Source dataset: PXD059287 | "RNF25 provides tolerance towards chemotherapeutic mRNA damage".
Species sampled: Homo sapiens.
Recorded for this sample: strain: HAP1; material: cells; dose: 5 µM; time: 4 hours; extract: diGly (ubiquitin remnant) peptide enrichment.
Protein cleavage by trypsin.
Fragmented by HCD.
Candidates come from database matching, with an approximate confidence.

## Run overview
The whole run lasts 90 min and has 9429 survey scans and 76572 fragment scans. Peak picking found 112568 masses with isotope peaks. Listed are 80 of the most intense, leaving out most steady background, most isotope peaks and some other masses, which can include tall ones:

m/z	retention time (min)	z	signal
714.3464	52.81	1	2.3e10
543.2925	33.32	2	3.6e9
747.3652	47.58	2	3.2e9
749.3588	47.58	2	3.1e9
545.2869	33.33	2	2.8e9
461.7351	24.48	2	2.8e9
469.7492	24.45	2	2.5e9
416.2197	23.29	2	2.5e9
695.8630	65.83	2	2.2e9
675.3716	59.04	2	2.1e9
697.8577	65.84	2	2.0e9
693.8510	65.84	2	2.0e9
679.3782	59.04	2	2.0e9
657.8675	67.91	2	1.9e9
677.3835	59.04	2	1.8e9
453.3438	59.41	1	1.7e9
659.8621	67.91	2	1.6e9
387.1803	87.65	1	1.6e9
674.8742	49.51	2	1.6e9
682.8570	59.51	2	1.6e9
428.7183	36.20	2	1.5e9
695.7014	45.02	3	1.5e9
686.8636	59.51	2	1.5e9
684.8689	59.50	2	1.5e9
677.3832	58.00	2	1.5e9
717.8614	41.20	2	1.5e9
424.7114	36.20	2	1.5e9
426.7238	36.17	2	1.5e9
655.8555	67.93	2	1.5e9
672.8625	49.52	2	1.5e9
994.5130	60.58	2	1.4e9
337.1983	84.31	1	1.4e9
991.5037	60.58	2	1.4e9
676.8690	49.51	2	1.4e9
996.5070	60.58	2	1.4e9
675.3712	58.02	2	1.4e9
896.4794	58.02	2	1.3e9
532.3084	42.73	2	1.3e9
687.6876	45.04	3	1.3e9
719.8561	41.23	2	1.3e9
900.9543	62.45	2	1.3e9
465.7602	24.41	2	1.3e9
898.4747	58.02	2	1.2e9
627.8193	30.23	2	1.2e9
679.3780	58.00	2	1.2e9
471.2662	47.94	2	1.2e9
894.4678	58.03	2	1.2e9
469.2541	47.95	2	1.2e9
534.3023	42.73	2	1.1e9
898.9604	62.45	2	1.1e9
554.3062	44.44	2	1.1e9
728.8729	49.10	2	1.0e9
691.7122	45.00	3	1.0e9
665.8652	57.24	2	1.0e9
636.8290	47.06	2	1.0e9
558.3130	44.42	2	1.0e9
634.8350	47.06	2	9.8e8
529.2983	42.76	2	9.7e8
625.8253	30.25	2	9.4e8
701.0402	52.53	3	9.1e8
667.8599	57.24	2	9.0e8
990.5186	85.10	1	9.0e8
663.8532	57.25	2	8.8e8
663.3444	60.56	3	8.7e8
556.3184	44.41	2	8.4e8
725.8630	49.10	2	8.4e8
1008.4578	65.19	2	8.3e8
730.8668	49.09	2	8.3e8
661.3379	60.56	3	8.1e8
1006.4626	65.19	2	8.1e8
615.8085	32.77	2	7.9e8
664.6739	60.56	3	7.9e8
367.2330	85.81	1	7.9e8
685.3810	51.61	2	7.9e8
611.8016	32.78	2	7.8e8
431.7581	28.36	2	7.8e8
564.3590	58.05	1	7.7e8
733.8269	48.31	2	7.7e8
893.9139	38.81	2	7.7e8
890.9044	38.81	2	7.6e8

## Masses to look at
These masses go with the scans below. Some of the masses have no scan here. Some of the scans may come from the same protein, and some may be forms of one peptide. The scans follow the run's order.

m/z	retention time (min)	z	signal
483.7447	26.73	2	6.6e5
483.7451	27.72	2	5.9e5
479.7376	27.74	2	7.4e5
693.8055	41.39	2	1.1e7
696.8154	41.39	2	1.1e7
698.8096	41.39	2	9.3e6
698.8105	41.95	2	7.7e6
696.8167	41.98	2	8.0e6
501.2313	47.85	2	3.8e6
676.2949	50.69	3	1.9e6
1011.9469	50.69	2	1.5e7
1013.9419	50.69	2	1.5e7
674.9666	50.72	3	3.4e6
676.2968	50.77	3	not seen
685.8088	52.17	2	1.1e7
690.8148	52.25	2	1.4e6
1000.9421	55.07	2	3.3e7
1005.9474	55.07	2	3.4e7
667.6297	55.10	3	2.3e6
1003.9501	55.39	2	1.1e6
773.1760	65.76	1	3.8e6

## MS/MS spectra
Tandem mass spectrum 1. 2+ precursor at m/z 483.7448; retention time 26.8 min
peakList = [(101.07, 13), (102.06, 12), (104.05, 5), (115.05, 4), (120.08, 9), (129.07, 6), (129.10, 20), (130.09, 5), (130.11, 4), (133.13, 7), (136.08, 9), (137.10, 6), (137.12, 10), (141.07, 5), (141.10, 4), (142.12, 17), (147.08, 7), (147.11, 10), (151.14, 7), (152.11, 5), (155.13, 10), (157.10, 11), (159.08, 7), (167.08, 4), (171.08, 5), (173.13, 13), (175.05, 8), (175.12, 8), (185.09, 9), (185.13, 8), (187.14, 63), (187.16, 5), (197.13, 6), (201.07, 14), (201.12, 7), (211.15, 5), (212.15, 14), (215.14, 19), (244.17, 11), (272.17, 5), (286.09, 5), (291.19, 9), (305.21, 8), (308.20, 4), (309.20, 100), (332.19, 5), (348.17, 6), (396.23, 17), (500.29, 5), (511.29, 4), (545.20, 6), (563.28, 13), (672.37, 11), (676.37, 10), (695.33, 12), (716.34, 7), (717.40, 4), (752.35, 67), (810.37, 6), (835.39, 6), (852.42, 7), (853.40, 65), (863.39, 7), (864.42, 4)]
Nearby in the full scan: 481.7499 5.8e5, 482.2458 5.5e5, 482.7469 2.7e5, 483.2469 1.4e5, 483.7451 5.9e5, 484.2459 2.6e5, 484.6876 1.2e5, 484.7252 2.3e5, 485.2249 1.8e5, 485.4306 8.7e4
Fragment assignments:
155.13 → y1 +K[+8.0142]
212.15 → y2 +G
309.20 → y3 +P
396.23 → y4 +S
695.33 → y6 +C[+125.0477]A
348.17 → y6 2+
752.35 → y7 +G
853.40 → y8 +T
215.14 → b2 +IT
137.12 → y1-H2O
291.19 → y3-H2O
835.39 → y8-H2O
197.13 → b2-H2O
187.14 → a2
244.17 → a3
141.07 → int. TG-H2O
157.10 → int. SP-CO
159.08 → int. TG
167.08 → int. SP-H2O
185.09 → int. SP
286.09 → int. GC[+125.0477]
Suggested sequence: ITGC[+125.0477]ASPGK[+8.0142]
P(correct): 0.90
From: T-complex protein 1 subunit delta (CCT4, P50991)

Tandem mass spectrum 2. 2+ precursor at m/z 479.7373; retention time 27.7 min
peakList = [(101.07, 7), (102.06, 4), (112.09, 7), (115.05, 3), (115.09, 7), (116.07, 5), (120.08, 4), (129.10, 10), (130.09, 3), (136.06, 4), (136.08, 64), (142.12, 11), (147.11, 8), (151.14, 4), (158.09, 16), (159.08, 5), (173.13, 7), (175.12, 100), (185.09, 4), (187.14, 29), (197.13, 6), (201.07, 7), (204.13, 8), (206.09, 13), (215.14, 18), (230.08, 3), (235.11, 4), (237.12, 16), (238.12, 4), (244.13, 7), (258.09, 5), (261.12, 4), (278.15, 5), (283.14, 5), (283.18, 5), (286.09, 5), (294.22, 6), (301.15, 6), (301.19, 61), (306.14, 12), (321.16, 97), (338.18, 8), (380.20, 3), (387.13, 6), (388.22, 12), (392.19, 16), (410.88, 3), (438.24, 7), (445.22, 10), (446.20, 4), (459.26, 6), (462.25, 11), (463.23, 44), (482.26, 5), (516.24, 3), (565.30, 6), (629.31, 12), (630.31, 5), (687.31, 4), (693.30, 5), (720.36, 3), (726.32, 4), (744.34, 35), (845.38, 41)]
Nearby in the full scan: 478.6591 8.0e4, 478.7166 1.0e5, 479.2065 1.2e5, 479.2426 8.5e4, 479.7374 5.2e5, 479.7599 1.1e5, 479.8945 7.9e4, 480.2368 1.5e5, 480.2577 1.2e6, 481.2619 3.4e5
Against scan 1, this peptide measures about 8.01 Da lighter. Recurring here: that scan's b2. Moved by the same mass: scan 1's y1 to 147.11, y2 to 204.13, y3 to 301.19, y4 to 388.22, y6 to 687.31.
Fragment assignments:
147.11 → y1 +K
204.13 → y2 +G
301.19 → y3 +P
388.22 → y4 +S
459.26 → y5 +A
687.31 → y6 +C[+125.0477]
744.34 → y7 +G
845.38 → y8 +T
215.14 → b2 +IT
129.10 → y1-H2O
130.09 → y1-NH3
283.18 → y3-H2O
726.32 → y7-H2O
197.13 → b2-H2O
187.14 → a2
387.13 → int. TGC[+125.0477]
Suggested sequence: ITGC[+125.0477]ASPGK
P(correct): 0.90
From: T-complex protein 1 subunit delta (CCT4, P50991)

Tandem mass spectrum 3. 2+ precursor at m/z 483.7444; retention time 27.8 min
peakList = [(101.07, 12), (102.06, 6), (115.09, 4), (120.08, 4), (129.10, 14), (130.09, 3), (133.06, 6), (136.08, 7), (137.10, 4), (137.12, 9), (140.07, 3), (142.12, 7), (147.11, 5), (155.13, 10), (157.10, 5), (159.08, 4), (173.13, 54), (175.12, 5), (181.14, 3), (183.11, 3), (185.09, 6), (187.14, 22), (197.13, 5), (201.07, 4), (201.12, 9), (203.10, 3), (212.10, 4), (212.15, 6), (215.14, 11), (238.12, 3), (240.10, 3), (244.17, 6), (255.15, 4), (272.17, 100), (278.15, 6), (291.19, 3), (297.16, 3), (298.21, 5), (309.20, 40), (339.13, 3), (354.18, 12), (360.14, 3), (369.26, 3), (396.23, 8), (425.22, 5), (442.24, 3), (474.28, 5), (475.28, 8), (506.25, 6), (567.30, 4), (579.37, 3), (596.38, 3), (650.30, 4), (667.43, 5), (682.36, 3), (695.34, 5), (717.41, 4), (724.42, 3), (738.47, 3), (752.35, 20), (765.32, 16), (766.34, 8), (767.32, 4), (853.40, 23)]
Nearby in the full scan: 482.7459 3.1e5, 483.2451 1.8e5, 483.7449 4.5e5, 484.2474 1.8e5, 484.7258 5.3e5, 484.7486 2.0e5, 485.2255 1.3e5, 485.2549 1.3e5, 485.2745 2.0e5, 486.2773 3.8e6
The same precursor as scan 1. Recurring here: scan 1's b2, y1, y2, y3, y4, y7 and y8.
Fragment assignments:
155.13 → y1 +K[+8.0142]
212.15 → y2 +G
309.20 → y3 +P
396.23 → y4 +S
752.35 → y7 +GC[+125.0477]A
853.40 → y8 +T
215.14 → b2 +IT
137.12 → y1-H2O
291.19 → y3-H2O
197.13 → b2-H2O
187.14 → a2
244.17 → a3
Suggested sequence: ITGC[+125.0477]ASPGK[+8.0142]
P(correct): 0.90
From: T-complex protein 1 subunit delta (CCT4, P50991)

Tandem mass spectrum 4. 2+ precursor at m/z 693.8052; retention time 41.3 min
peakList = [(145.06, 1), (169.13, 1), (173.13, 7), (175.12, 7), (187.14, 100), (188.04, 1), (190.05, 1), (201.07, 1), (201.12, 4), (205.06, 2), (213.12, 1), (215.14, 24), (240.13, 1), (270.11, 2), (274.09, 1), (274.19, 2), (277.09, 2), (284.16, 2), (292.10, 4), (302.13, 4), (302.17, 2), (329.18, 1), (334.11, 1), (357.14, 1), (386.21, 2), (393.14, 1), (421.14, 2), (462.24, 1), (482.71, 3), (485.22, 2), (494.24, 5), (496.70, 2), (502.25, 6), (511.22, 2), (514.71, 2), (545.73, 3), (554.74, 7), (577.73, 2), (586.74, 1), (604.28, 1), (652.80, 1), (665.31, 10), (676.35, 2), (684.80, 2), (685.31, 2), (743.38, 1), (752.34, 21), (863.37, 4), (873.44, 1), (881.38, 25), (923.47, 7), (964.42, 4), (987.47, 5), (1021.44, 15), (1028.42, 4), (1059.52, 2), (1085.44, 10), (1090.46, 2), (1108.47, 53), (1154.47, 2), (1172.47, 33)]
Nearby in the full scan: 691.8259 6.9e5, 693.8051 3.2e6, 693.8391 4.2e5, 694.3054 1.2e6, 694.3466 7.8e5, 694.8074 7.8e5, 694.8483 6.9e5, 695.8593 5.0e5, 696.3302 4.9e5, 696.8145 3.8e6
Fragment assignments:
175.12 → y1 +R
274.19 → y2 +V
502.25 → y3 +C[+125.0477]
665.31 → y4 +Y
752.34 → y5 +S
881.38 → y6 +E
1028.42 → y7 +M[+15.9949]
514.71 → y7 2+
1085.44 → y8 +G
1172.47 → y9 +S
586.74 → y9 2+
215.14 → b2 +TL
302.17 → b3 +S
485.22 → y3-NH3
863.37 → y6-H2O
964.42 → y7-CH4SO
482.71 → y7-CH4SO 2+
1021.44 → y8-CH4SO
1108.47 → y9-CH4SO
554.74 → y9-CH4SO 2+
577.73 → y9-H2O 2+
284.16 → b3-H2O
187.14 → a2
684.80 → precursor-H2O 2+
145.06 → int. SG
173.13 → int. LS-CO
201.12 → int. LS
205.06 → int. GM[+15.9949]
274.09 → int. SGM[+15.9949]-H2O
277.09 → int. M[+15.9949]E
292.10 → int. SGM[+15.9949]
334.11 → int. GM[+15.9949]E
421.14 → int. SGM[+15.9949]E
Suggested sequence: TLSGM[+15.9949]ESYC[+125.0477]VR
P(correct): 0.90
From: T-complex protein 1 subunit delta (CCT4, P50991)

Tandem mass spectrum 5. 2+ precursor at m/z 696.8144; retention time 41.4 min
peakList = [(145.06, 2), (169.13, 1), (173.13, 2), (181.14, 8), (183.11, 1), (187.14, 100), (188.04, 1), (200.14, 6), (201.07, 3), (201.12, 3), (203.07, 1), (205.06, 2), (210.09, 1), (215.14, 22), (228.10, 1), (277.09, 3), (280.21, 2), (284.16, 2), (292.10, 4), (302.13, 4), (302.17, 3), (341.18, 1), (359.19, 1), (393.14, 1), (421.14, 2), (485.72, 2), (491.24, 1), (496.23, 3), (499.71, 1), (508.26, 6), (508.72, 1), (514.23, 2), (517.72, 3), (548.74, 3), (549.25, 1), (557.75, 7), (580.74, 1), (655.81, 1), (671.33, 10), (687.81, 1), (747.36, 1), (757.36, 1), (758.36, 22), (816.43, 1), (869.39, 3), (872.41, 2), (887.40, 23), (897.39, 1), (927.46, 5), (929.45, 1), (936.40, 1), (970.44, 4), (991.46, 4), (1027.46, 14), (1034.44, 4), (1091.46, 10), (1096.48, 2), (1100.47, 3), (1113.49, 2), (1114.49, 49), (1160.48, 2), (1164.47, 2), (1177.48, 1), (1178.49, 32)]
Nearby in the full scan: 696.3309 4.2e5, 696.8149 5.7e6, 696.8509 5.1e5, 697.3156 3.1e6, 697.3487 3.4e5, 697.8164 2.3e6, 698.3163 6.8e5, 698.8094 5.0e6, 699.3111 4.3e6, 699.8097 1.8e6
Relative to scan 4, this peptide measures about 6.02 Da heavier. Shared peaks include scan 4's b2 and b3. Moved by the same mass: scan 4's y1 to 181.14, y2 to 280.21, y3 to 508.26, y4 to 671.33, y5 to 758.36.
Fragment assignments:
181.14 → y1 +R[+6.0201]
280.21 → y2 +V
508.26 → y3 +C[+125.0477]
671.33 → y4 +Y
758.36 → y5 +S
887.40 → y6 +E
1034.44 → y7 +M[+15.9949]
517.72 → y7 2+
1091.46 → y8 +G
1178.49 → y9 +S
215.14 → b2 +TL
302.17 → b3 +S
359.19 → b4 +G
491.24 → y3-NH3
869.39 → y6-H2O
970.44 → y7-CH4SO
485.72 → y7-CH4SO 2+
508.72 → y7-H2O 2+
1027.46 → y8-CH4SO
1114.49 → y9-CH4SO
1160.48 → y9-H2O
580.74 → y9-H2O 2+
284.16 → b3-H2O
341.18 → b4-H2O
187.14 → a2
687.81 → precursor-H2O 2+
145.06 → int. SG
173.13 → int. LS-CO
183.11 → int. LS-H2O
201.12 → int. LS
205.06 → int. GM[+15.9949]
277.09 → int. M[+15.9949]E
292.10 → int. SGM[+15.9949]
421.14 → int. SGM[+15.9949]E
Suggested sequence: TLSGM[+15.9949]ESYC[+125.0477]VR[+6.0201]
P(correct): 0.90
From: T-complex protein 1 subunit delta (CCT4, P50991)

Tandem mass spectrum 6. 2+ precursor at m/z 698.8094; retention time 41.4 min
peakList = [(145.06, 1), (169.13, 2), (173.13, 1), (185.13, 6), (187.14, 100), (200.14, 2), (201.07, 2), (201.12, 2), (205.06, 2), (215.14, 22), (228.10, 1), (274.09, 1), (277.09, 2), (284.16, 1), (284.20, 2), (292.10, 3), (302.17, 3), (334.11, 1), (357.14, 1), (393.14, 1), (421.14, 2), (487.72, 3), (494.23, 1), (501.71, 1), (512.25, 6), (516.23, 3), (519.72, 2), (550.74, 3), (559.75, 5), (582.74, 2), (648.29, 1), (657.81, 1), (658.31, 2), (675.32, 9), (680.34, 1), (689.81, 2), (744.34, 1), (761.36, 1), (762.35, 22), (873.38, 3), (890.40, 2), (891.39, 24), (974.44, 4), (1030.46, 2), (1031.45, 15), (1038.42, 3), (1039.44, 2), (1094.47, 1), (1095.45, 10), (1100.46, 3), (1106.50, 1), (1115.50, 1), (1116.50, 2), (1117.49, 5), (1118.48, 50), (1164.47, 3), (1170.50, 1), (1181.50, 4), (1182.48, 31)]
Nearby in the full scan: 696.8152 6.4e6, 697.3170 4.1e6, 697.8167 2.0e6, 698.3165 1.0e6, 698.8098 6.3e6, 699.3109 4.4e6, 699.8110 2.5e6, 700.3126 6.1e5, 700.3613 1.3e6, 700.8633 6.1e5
Compared with scan 4, this peptide measures about 10.01 Da heavier. Shared peaks include that scan's b2 and b3. Moved by the same mass: scan 4's y1 to 185.13, y2 to 284.20, y3 to 512.25, y4 to 675.32, y5 to 762.35.
Fragment assignments:
185.13 → y1 +R[+10.0083]
284.20 → y2 +V
512.25 → y3 +C[+125.0477]
675.32 → y4 +Y
762.35 → y5 +S
891.39 → y6 +E
519.72 → y7 2+ +M[+15.9949]
1095.45 → y8 +G
1182.48 → y9 +S
648.29 → y10 2+ +L
215.14 → b2 +TL
302.17 → b3 +S
744.34 → y5-H2O
873.38 → y6-H2O
487.72 → y7-CH4SO 2+
1031.45 → y8-CH4SO
1118.48 → y9-CH4SO
1164.47 → y9-H2O
582.74 → y9-H2O 2+
284.16 → b3-H2O
187.14 → a2
689.81 → precursor-H2O 2+
145.06 → int. SG
173.13 → int. LS-CO
201.12 → int. LS
205.06 → int. GM[+15.9949]
274.09 → int. SGM[+15.9949]-H2O
277.09 → int. M[+15.9949]E
292.10 → int. SGM[+15.9949]
334.11 → int. GM[+15.9949]E
421.14 → int. SGM[+15.9949]E
Suggested sequence: TLSGM[+15.9949]ESYC[+125.0477]VR[+10.0083]
P(correct): 0.90
From: T-complex protein 1 subunit delta (CCT4, P50991)

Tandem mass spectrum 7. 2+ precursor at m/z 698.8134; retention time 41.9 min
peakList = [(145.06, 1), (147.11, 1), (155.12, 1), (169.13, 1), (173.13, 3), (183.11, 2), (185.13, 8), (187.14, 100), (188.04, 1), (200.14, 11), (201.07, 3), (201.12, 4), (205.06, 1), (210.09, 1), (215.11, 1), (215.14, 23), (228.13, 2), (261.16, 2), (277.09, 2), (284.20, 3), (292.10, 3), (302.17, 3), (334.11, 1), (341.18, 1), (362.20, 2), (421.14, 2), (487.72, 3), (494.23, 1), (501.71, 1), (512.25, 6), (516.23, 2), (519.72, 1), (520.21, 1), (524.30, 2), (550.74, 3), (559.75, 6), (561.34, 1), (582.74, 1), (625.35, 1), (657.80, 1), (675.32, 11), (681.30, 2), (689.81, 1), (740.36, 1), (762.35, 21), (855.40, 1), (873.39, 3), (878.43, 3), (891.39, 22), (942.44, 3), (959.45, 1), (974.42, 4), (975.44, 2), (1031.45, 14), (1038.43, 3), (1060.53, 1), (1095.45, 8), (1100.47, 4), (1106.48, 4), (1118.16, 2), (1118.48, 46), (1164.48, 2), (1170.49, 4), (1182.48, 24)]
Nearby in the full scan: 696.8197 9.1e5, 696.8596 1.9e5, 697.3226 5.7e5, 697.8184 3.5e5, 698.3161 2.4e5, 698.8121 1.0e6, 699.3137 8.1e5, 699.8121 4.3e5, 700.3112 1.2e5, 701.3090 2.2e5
Same precursor as scan 6. Shared peaks include scan 6's y2, y3, y4, y5, y6, y7 2+, y8 and y9.
Fragment assignments:
185.13 → y1 +R[+10.0083]
284.20 → y2 +V
512.25 → y3 +C[+125.0477]
675.32 → y4 +Y
762.35 → y5 +S
891.39 → y6 +E
1038.43 → y7 +M[+15.9949]
519.72 → y7 2+
1095.45 → y8 +G
1182.48 → y9 +S
215.14 → b2 +TL
302.17 → b3 +S
873.39 → y6-H2O
487.72 → y7-CH4SO 2+
1031.45 → y8-CH4SO
1118.48 → y9-CH4SO
1164.48 → y9-H2O
582.74 → y9-H2O 2+
341.18 → b4-H2O
187.14 → a2
689.81 → precursor-H2O 2+
145.06 → int. SG
173.13 → int. LS-CO
183.11 → int. LS-H2O
201.12 → int. LS
205.06 → int. GM[+15.9949]
277.09 → int. M[+15.9949]E
292.10 → int. SGM[+15.9949]
334.11 → int. GM[+15.9949]E
421.14 → int. SGM[+15.9949]E
Suggested sequence: TLSGM[+15.9949]ESYC[+125.0477]VR[+10.0083]
P(correct): 0.90
From: T-complex protein 1 subunit delta (CCT4, P50991)

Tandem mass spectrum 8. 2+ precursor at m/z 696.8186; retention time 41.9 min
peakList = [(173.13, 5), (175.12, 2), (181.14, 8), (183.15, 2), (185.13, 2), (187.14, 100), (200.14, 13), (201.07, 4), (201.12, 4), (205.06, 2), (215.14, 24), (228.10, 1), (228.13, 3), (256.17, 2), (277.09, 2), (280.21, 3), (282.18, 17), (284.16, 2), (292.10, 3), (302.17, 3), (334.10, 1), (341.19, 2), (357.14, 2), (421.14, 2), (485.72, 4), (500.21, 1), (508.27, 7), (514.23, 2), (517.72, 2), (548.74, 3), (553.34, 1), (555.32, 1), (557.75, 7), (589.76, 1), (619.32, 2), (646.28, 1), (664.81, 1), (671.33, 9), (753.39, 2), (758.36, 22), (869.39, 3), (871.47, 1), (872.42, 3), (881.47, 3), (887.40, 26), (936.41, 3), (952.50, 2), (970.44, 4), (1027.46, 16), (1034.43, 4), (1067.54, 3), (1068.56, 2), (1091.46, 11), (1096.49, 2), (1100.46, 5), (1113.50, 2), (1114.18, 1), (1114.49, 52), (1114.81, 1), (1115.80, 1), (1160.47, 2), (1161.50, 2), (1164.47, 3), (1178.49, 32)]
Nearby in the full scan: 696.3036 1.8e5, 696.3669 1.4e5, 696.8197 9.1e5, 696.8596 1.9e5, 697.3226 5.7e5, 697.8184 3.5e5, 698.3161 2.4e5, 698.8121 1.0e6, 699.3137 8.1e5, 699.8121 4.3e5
Same precursor as scan 5. Recurring here: that scan's y3, y4, y5, y6, y7, y7 2+, y8 and y9.
Fragment assignments:
181.14 → y1 +R[+6.0201]
280.21 → y2 +V
508.27 → y3 +C[+125.0477]
671.33 → y4 +Y
758.36 → y5 +S
887.40 → y6 +E
1034.43 → y7 +M[+15.9949]
517.72 → y7 2+
1091.46 → y8 +G
1178.49 → y9 +S
589.76 → y9 2+
215.14 → b2 +TL
302.17 → b3 +S
869.39 → y6-H2O
970.44 → y7-CH4SO
485.72 → y7-CH4SO 2+
1027.46 → y8-CH4SO
1114.49 → y9-CH4SO
1160.47 → y9-H2O
557.75 → y9-CH4SO 2+
284.16 → b3-H2O
341.19 → b4-H2O
187.14 → a2
173.13 → int. LS-CO
201.12 → int. LS
205.06 → int. GM[+15.9949]
277.09 → int. M[+15.9949]E
292.10 → int. SGM[+15.9949]
334.10 → int. GM[+15.9949]E
421.14 → int. SGM[+15.9949]E
Suggested sequence: TLSGM[+15.9949]ESYC[+125.0477]VR[+6.0201]
P(correct): 0.90
From: T-complex protein 1 subunit delta (CCT4, P50991)

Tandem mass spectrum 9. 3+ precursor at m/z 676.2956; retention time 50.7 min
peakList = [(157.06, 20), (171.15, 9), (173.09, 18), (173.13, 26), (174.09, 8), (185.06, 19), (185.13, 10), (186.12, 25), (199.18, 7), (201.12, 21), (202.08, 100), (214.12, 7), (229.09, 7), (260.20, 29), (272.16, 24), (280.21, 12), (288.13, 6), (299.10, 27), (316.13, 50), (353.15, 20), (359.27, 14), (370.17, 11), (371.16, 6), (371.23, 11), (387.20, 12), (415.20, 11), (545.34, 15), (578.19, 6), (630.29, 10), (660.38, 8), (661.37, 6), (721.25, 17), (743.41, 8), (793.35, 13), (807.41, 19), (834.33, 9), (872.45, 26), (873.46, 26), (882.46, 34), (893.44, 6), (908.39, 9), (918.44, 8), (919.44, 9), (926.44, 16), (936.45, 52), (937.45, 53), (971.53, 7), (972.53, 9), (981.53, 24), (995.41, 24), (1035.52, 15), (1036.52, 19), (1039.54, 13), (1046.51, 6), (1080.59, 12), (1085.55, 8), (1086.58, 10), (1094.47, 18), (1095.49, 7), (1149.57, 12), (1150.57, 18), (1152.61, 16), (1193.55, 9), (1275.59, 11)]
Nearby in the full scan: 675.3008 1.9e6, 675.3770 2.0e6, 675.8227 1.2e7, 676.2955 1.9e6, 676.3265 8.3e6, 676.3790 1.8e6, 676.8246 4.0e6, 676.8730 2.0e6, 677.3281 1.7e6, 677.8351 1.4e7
Fragment assignments:
185.13 → y1 +R[+10.0083]
630.29 → y5
793.35 → y6 +Y
908.39 → y7 +D
995.41 → y8 +S
1094.47 → y9 +V
1193.55 → y10 +V
721.25 → b6
834.33 → b7 +I
Suggested sequence: TDM[+15.9949]DNQIVVSDYAQMDR[+10.0083]
P(correct): 0.90
From: T-complex protein 1 subunit delta (CCT4, P50991)

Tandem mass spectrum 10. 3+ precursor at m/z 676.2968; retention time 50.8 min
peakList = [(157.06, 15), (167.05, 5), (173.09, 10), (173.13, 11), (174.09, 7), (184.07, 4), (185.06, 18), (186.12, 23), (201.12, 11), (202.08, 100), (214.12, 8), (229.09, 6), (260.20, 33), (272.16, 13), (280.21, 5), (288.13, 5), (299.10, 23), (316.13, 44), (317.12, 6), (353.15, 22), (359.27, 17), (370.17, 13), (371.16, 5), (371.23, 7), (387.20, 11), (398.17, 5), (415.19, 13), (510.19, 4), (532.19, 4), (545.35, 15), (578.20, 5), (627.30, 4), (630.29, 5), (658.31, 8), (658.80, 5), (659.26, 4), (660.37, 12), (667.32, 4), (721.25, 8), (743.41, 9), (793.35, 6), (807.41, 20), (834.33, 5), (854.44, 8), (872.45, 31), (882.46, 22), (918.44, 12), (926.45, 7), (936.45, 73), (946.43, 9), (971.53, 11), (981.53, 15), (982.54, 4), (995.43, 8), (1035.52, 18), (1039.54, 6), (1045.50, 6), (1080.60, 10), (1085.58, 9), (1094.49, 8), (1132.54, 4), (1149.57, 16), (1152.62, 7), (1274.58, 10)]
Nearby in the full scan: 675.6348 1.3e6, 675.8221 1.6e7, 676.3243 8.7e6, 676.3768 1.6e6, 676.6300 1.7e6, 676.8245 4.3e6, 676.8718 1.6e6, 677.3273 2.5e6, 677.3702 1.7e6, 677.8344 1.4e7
The same precursor as scan 9 and at about the same time. The peaks in common include scan 9's b6, b7, y5, y6, y8 and y9.
Fragment assignments:
630.29 → y5
793.35 → y6 +Y
995.43 → y8 +SD
1094.49 → y9 +V
721.25 → b6
834.33 → b7 +I
Suggested sequence: TDM[+15.9949]DNQIVVSDYAQMDR[+10.0083]
P(correct): 0.75
From: T-complex protein 1 subunit delta (CCT4, P50991), if the peptide is right

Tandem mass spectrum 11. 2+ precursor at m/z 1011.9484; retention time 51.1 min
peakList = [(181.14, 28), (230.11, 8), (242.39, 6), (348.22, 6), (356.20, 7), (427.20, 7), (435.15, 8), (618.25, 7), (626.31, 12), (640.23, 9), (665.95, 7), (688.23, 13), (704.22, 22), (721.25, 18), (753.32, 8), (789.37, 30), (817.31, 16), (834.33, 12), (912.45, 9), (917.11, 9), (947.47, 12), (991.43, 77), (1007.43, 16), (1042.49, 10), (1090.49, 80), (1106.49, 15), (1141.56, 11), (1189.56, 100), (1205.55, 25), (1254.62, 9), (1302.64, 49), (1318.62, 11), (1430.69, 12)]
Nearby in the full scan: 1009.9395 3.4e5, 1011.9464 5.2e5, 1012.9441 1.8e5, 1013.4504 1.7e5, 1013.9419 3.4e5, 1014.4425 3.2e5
Compared with scan 9, the neutral mass is about 3.98 Da lighter. The peaks in common include that scan's b6 and b7. Moved by the same mass: scan 9's y1 to 181.14, y5 to 626.31, y6 to 789.37, y8 to 991.43, y9 to 1090.49.
Fragment assignments:
181.14 → y1 +R[+6.0201]
427.20 → y3 +MD
626.31 → y5 +AQ
789.37 → y6 +Y
991.43 → y8 +SD
1090.49 → y9 +V
1189.56 → y10 +V
1302.64 → y11 +I
1430.69 → y12 +Q
721.25 → b6
834.33 → b7 +I
704.22 → b6-NH3
817.31 → b7-NH3
Suggested sequence: TDM[+15.9949]DNQIVVSDYAQMDR[+6.0201]
P(correct): 0.99
From: T-complex protein 1 subunit delta (CCT4, P50991)

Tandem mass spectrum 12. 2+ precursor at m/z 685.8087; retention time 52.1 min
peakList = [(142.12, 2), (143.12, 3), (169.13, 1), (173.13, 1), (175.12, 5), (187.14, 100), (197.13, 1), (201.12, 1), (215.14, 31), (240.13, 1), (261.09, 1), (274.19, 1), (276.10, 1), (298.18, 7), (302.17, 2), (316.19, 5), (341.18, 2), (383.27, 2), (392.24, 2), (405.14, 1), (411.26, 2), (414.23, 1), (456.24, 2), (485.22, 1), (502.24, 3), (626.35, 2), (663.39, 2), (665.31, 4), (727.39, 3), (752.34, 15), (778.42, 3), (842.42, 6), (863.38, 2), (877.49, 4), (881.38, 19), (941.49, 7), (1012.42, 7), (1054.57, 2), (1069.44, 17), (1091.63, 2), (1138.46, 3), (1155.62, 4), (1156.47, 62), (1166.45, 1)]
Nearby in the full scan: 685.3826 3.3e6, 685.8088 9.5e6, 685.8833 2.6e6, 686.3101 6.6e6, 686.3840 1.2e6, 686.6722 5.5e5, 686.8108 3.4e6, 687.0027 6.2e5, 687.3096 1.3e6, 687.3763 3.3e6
Compared with scan 4, this peptide measures about 15.99 Da lighter. Recurring here: that scan's b2, b3, y1, y2, y3, y4, y5 and y6. Shifted by that mass: scan 4's y7 to 1012.42, y8 to 1069.44, y9 to 1156.47.
Fragment assignments:
175.12 → y1 +R
274.19 → y2 +V
502.24 → y3 +C[+125.0477]
665.31 → y4 +Y
752.34 → y5 +S
881.38 → y6 +E
1012.42 → y7 +M
1069.44 → y8 +G
1156.47 → y9 +S
215.14 → b2 +TL
302.17 → b3 +S
485.22 → y3-NH3
863.38 → y6-H2O
1138.46 → y9-H2O
197.13 → b2-H2O
341.18 → b4-H2O
187.14 → a2
173.13 → int. LS-CO
201.12 → int. LS
261.09 → int. ME
276.10 → int. SGM
405.14 → int. SGME
Suggested sequence: TLSGMESYC[+125.0477]VR
P(correct): 0.90
From: T-complex protein 1 subunit delta (CCT4, P50991)

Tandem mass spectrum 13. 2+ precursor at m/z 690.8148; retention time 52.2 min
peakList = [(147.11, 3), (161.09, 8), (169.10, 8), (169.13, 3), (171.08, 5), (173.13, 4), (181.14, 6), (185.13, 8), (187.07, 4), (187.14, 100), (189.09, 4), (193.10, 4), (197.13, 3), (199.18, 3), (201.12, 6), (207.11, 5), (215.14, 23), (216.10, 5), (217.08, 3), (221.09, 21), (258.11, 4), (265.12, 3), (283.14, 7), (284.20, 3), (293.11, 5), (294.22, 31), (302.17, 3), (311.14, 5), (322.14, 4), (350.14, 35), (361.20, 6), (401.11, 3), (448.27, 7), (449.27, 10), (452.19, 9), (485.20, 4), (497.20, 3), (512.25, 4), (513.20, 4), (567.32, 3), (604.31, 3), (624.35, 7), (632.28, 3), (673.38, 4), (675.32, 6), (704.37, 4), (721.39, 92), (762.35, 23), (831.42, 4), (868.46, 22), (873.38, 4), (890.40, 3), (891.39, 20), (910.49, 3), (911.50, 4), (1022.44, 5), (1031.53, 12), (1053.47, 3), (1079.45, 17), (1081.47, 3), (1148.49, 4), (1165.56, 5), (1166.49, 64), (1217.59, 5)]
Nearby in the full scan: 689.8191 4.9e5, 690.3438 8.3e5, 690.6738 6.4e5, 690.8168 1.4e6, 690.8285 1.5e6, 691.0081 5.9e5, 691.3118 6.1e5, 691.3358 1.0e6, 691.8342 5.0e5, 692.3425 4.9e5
Relative to scan 12, the neutral mass is about 10.01 Da heavier. Recurring here: scan 12's b2 and b3. Moved by the same mass: scan 12's y1 to 185.13, y2 to 284.20, y3 to 512.25, y4 to 675.32, y5 to 762.35.
Fragment assignments:
185.13 → y1 +R[+10.0083]
284.20 → y2 +V
512.25 → y3 +C[+125.0477]
675.32 → y4 +Y
762.35 → y5 +S
891.39 → y6 +E
1022.44 → y7 +M
1079.45 → y8 +G
1166.49 → y9 +S
215.14 → b2 +TL
302.17 → b3 +S
873.38 → y6-H2O
1148.49 → y9-H2O
197.13 → b2-H2O
187.14 → a2
173.13 → int. LS-CO
189.09 → int. ES-CO
201.12 → int. LS
217.08 → int. ES
Suggested sequence: TLSGMESYC[+125.0477]VR[+10.0083]
P(correct): 0.90
From: T-complex protein 1 subunit delta (CCT4, P50991)

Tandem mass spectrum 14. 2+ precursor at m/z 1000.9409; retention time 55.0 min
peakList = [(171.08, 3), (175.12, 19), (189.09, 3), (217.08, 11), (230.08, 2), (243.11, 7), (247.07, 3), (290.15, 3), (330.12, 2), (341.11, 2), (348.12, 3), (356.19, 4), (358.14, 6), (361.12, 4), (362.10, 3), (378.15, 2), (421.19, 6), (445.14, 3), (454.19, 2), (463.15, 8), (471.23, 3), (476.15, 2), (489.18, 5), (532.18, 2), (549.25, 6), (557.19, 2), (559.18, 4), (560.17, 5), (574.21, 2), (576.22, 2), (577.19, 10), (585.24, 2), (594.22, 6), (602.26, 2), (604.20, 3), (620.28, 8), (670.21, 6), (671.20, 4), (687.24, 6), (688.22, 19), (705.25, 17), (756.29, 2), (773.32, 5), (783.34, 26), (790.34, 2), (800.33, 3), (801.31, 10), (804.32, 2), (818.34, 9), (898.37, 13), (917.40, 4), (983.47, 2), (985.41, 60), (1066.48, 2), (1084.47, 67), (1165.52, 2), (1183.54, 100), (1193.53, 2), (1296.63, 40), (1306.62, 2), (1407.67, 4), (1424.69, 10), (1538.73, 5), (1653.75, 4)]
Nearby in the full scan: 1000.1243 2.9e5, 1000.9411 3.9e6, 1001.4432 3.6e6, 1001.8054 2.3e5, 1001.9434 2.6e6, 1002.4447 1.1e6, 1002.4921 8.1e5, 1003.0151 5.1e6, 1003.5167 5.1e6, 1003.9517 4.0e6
Fragment assignments:
175.12 → y1 +R
290.15 → y2 +D
421.19 → y3 +M
549.25 → y4 +Q
620.28 → y5 +A
783.34 → y6 +Y
898.37 → y7 +D
985.41 → y8 +S
1084.47 → y9 +V
1183.54 → y10 +V
1296.63 → y11 +I
1424.69 → y12 +Q
1538.73 → y13 +N
1653.75 → y14 +D
217.08 → b2 +TD
348.12 → b3 +M
463.15 → b4 +D
577.19 → b5 +N
705.25 → b6 +Q
818.34 → b7 +I
917.40 → b8 +V
445.14 → b4-H2O
559.18 → b5-H2O
560.17 → b5-NH3
687.24 → b6-H2O
688.22 → b6-NH3
800.33 → b7-H2O
801.31 → b7-NH3
189.09 → a2
790.34 → a7
230.08 → int. DN
243.11 → int. NQ
247.07 → int. DM
356.19 → int. NQI
358.14 → int. DNQ
361.12 → int. MDN
362.10 → int. DMD
489.18 → int. MDNQ
Suggested sequence: TDMDNQIVVSDYAQMDR
P(correct): 0.99
From: T-complex protein 1 subunit delta (CCT4, P50991)

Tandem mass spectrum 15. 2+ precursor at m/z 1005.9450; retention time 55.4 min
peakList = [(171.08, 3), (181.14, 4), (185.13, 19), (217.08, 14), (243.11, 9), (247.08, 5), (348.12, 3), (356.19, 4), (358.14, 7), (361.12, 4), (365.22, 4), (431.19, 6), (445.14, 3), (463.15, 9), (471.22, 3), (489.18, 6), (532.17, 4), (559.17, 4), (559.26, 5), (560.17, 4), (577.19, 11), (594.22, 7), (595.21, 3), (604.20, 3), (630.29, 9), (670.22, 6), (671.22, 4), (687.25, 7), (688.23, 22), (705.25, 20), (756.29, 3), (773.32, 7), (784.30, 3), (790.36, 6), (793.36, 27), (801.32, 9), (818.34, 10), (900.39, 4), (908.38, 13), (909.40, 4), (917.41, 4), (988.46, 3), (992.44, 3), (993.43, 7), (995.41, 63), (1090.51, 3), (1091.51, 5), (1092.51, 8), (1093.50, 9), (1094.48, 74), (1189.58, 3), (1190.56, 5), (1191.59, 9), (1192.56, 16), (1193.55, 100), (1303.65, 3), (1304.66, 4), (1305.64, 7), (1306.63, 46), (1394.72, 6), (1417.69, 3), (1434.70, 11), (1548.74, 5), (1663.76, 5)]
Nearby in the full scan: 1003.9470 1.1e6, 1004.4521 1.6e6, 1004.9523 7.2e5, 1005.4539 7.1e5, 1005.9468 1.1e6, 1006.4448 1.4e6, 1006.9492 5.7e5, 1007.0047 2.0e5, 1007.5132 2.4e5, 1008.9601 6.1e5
Against scan 14, this peptide measures about 10.01 Da heavier. The peaks in common include scan 14's b2, b3, b4, b5, b6, b7 and b8. Shifted by that mass: scan 14's y1 to 185.13, y3 to 431.19, y4 to 559.26, y5 to 630.29, y6 to 793.36.
Fragment assignments:
185.13 → y1 +R[+10.0083]
431.19 → y3 +MD
559.26 → y4 +Q
630.29 → y5 +A
793.36 → y6 +Y
908.38 → y7 +D
995.41 → y8 +S
1094.48 → y9 +V
1193.55 → y10 +V
1306.63 → y11 +I
1434.70 → y12 +Q
1548.74 → y13 +N
1663.76 → y14 +D
217.08 → b2 +TD
348.12 → b3 +M
463.15 → b4 +D
577.19 → b5 +N
705.25 → b6 +Q
818.34 → b7 +I
917.41 → b8 +V
445.14 → b4-H2O
560.17 → b5-NH3
688.23 → b6-NH3
243.11 → int. NQ
247.08 → int. DM
356.19 → int. NQI
358.14 → int. DNQ
361.12 → int. MDN
471.22 → int. DNQI
489.18 → int. MDNQ
Suggested sequence: TDMDNQIVVSDYAQMDR[+10.0083]
P(correct): 0.99
From: T-complex protein 1 subunit delta (CCT4, P50991)

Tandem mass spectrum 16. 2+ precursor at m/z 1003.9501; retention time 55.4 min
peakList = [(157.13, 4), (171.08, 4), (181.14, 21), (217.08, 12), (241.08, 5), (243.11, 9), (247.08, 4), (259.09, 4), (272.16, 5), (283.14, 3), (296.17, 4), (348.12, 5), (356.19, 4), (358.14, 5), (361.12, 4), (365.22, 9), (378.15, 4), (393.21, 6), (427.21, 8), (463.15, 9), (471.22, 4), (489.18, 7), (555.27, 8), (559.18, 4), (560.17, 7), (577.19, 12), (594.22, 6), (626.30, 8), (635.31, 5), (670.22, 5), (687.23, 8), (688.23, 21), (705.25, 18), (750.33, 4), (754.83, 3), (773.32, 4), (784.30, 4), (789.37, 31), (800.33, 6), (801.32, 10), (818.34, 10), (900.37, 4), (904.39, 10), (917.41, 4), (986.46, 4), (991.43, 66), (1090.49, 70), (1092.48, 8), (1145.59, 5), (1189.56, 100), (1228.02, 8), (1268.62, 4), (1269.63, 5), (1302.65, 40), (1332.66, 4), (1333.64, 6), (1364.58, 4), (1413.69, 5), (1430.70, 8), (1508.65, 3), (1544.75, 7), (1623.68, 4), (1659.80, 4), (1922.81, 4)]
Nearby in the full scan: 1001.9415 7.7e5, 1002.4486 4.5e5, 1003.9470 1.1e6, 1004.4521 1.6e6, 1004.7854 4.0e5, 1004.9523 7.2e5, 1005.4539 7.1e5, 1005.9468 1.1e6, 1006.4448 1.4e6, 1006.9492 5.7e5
Against scan 14, the neutral mass is about 6.02 Da heavier. Shared peaks include scan 14's b2, b3, b4, b5, b6, b7 and b8. Moved by the same mass: scan 14's y1 to 181.14, y2 to 296.17, y3 to 427.21, y4 to 555.27, y5 to 626.30.
Fragment assignments:
181.14 → y1 +R[+6.0201]
296.17 → y2 +D
427.21 → y3 +M
555.27 → y4 +Q
626.30 → y5 +A
789.37 → y6 +Y
904.39 → y7 +D
991.43 → y8 +S
1090.49 → y9 +V
1189.56 → y10 +V
1302.65 → y11 +I
1430.70 → y12 +Q
1544.75 → y13 +N
1659.80 → y14 +D
217.08 → b2 +TD
348.12 → b3 +M
463.15 → b4 +D
577.19 → b5 +N
705.25 → b6 +Q
818.34 → b7 +I
917.41 → b8 +V
1413.69 → y12-NH3
559.18 → b5-H2O
560.17 → b5-NH3
688.23 → b6-NH3
800.33 → b7-H2O
801.32 → b7-NH3
900.37 → b8-NH3
1364.58 → b12-NH3
243.11 → int. NQ
247.08 → int. DM
356.19 → int. NQI
358.14 → int. DNQ
361.12 → int. MDN
471.22 → int. DNQI
489.18 → int. MDNQ
Suggested sequence: TDMDNQIVVSDYAQMDR[+6.0201]
P(correct): 0.99
From: T-complex protein 1 subunit delta (CCT4, P50991)

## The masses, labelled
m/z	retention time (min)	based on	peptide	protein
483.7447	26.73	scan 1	ITGC[+125.0477]ASPGK[+8.0142]	CCT4
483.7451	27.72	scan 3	ITGC[+125.0477]ASPGK[+8.0142]	CCT4
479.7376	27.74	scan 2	ITGC[+125.0477]ASPGK	CCT4
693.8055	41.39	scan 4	TLSGM[+15.9949]ESYC[+125.0477]VR	CCT4
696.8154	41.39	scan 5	TLSGM[+15.9949]ESYC[+125.0477]VR[+6.0201]	CCT4
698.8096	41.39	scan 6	TLSGM[+15.9949]ESYC[+125.0477]VR[+10.0083]	CCT4
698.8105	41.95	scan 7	TLSGM[+15.9949]ESYC[+125.0477]VR[+10.0083]	CCT4
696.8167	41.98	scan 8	TLSGM[+15.9949]ESYC[+125.0477]VR[+6.0201]	CCT4
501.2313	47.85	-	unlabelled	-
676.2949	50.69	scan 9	TDM[+15.9949]DNQIVVSDYAQMDR[+10.0083]	CCT4
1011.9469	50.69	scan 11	TDM[+15.9949]DNQIVVSDYAQMDR[+6.0201]	CCT4
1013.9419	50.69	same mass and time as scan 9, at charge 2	TDM[+15.9949]DNQIVVSDYAQMDR[+10.0083]	CCT4
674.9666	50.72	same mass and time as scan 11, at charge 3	TDM[+15.9949]DNQIVVSDYAQMDR[+6.0201]	CCT4
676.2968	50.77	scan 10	TDM[+15.9949]DNQIVVSDYAQMDR[+10.0083] (uncertain)	CCT4, if the peptide is right
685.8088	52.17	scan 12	TLSGMESYC[+125.0477]VR	CCT4
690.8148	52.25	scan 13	TLSGMESYC[+125.0477]VR[+10.0083]	CCT4
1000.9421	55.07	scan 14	TDMDNQIVVSDYAQMDR	CCT4
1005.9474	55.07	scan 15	TDMDNQIVVSDYAQMDR[+10.0083]	CCT4
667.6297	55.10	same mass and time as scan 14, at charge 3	TDMDNQIVVSDYAQMDR	CCT4
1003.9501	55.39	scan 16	TDMDNQIVVSDYAQMDR[+6.0201]	CCT4
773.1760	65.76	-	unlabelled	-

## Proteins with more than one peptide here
- Scans 1, 2, 3, 4, 5, 6, 7, 8, 9, 11, 12, 13, 14, 15 and 16: 3 peptides of T-complex protein 1 subunit delta (CCT4, P50991). These scans cover residues 258-274, 376-384 and 442-452 of its 539 residues. Scan 10 may belong here too.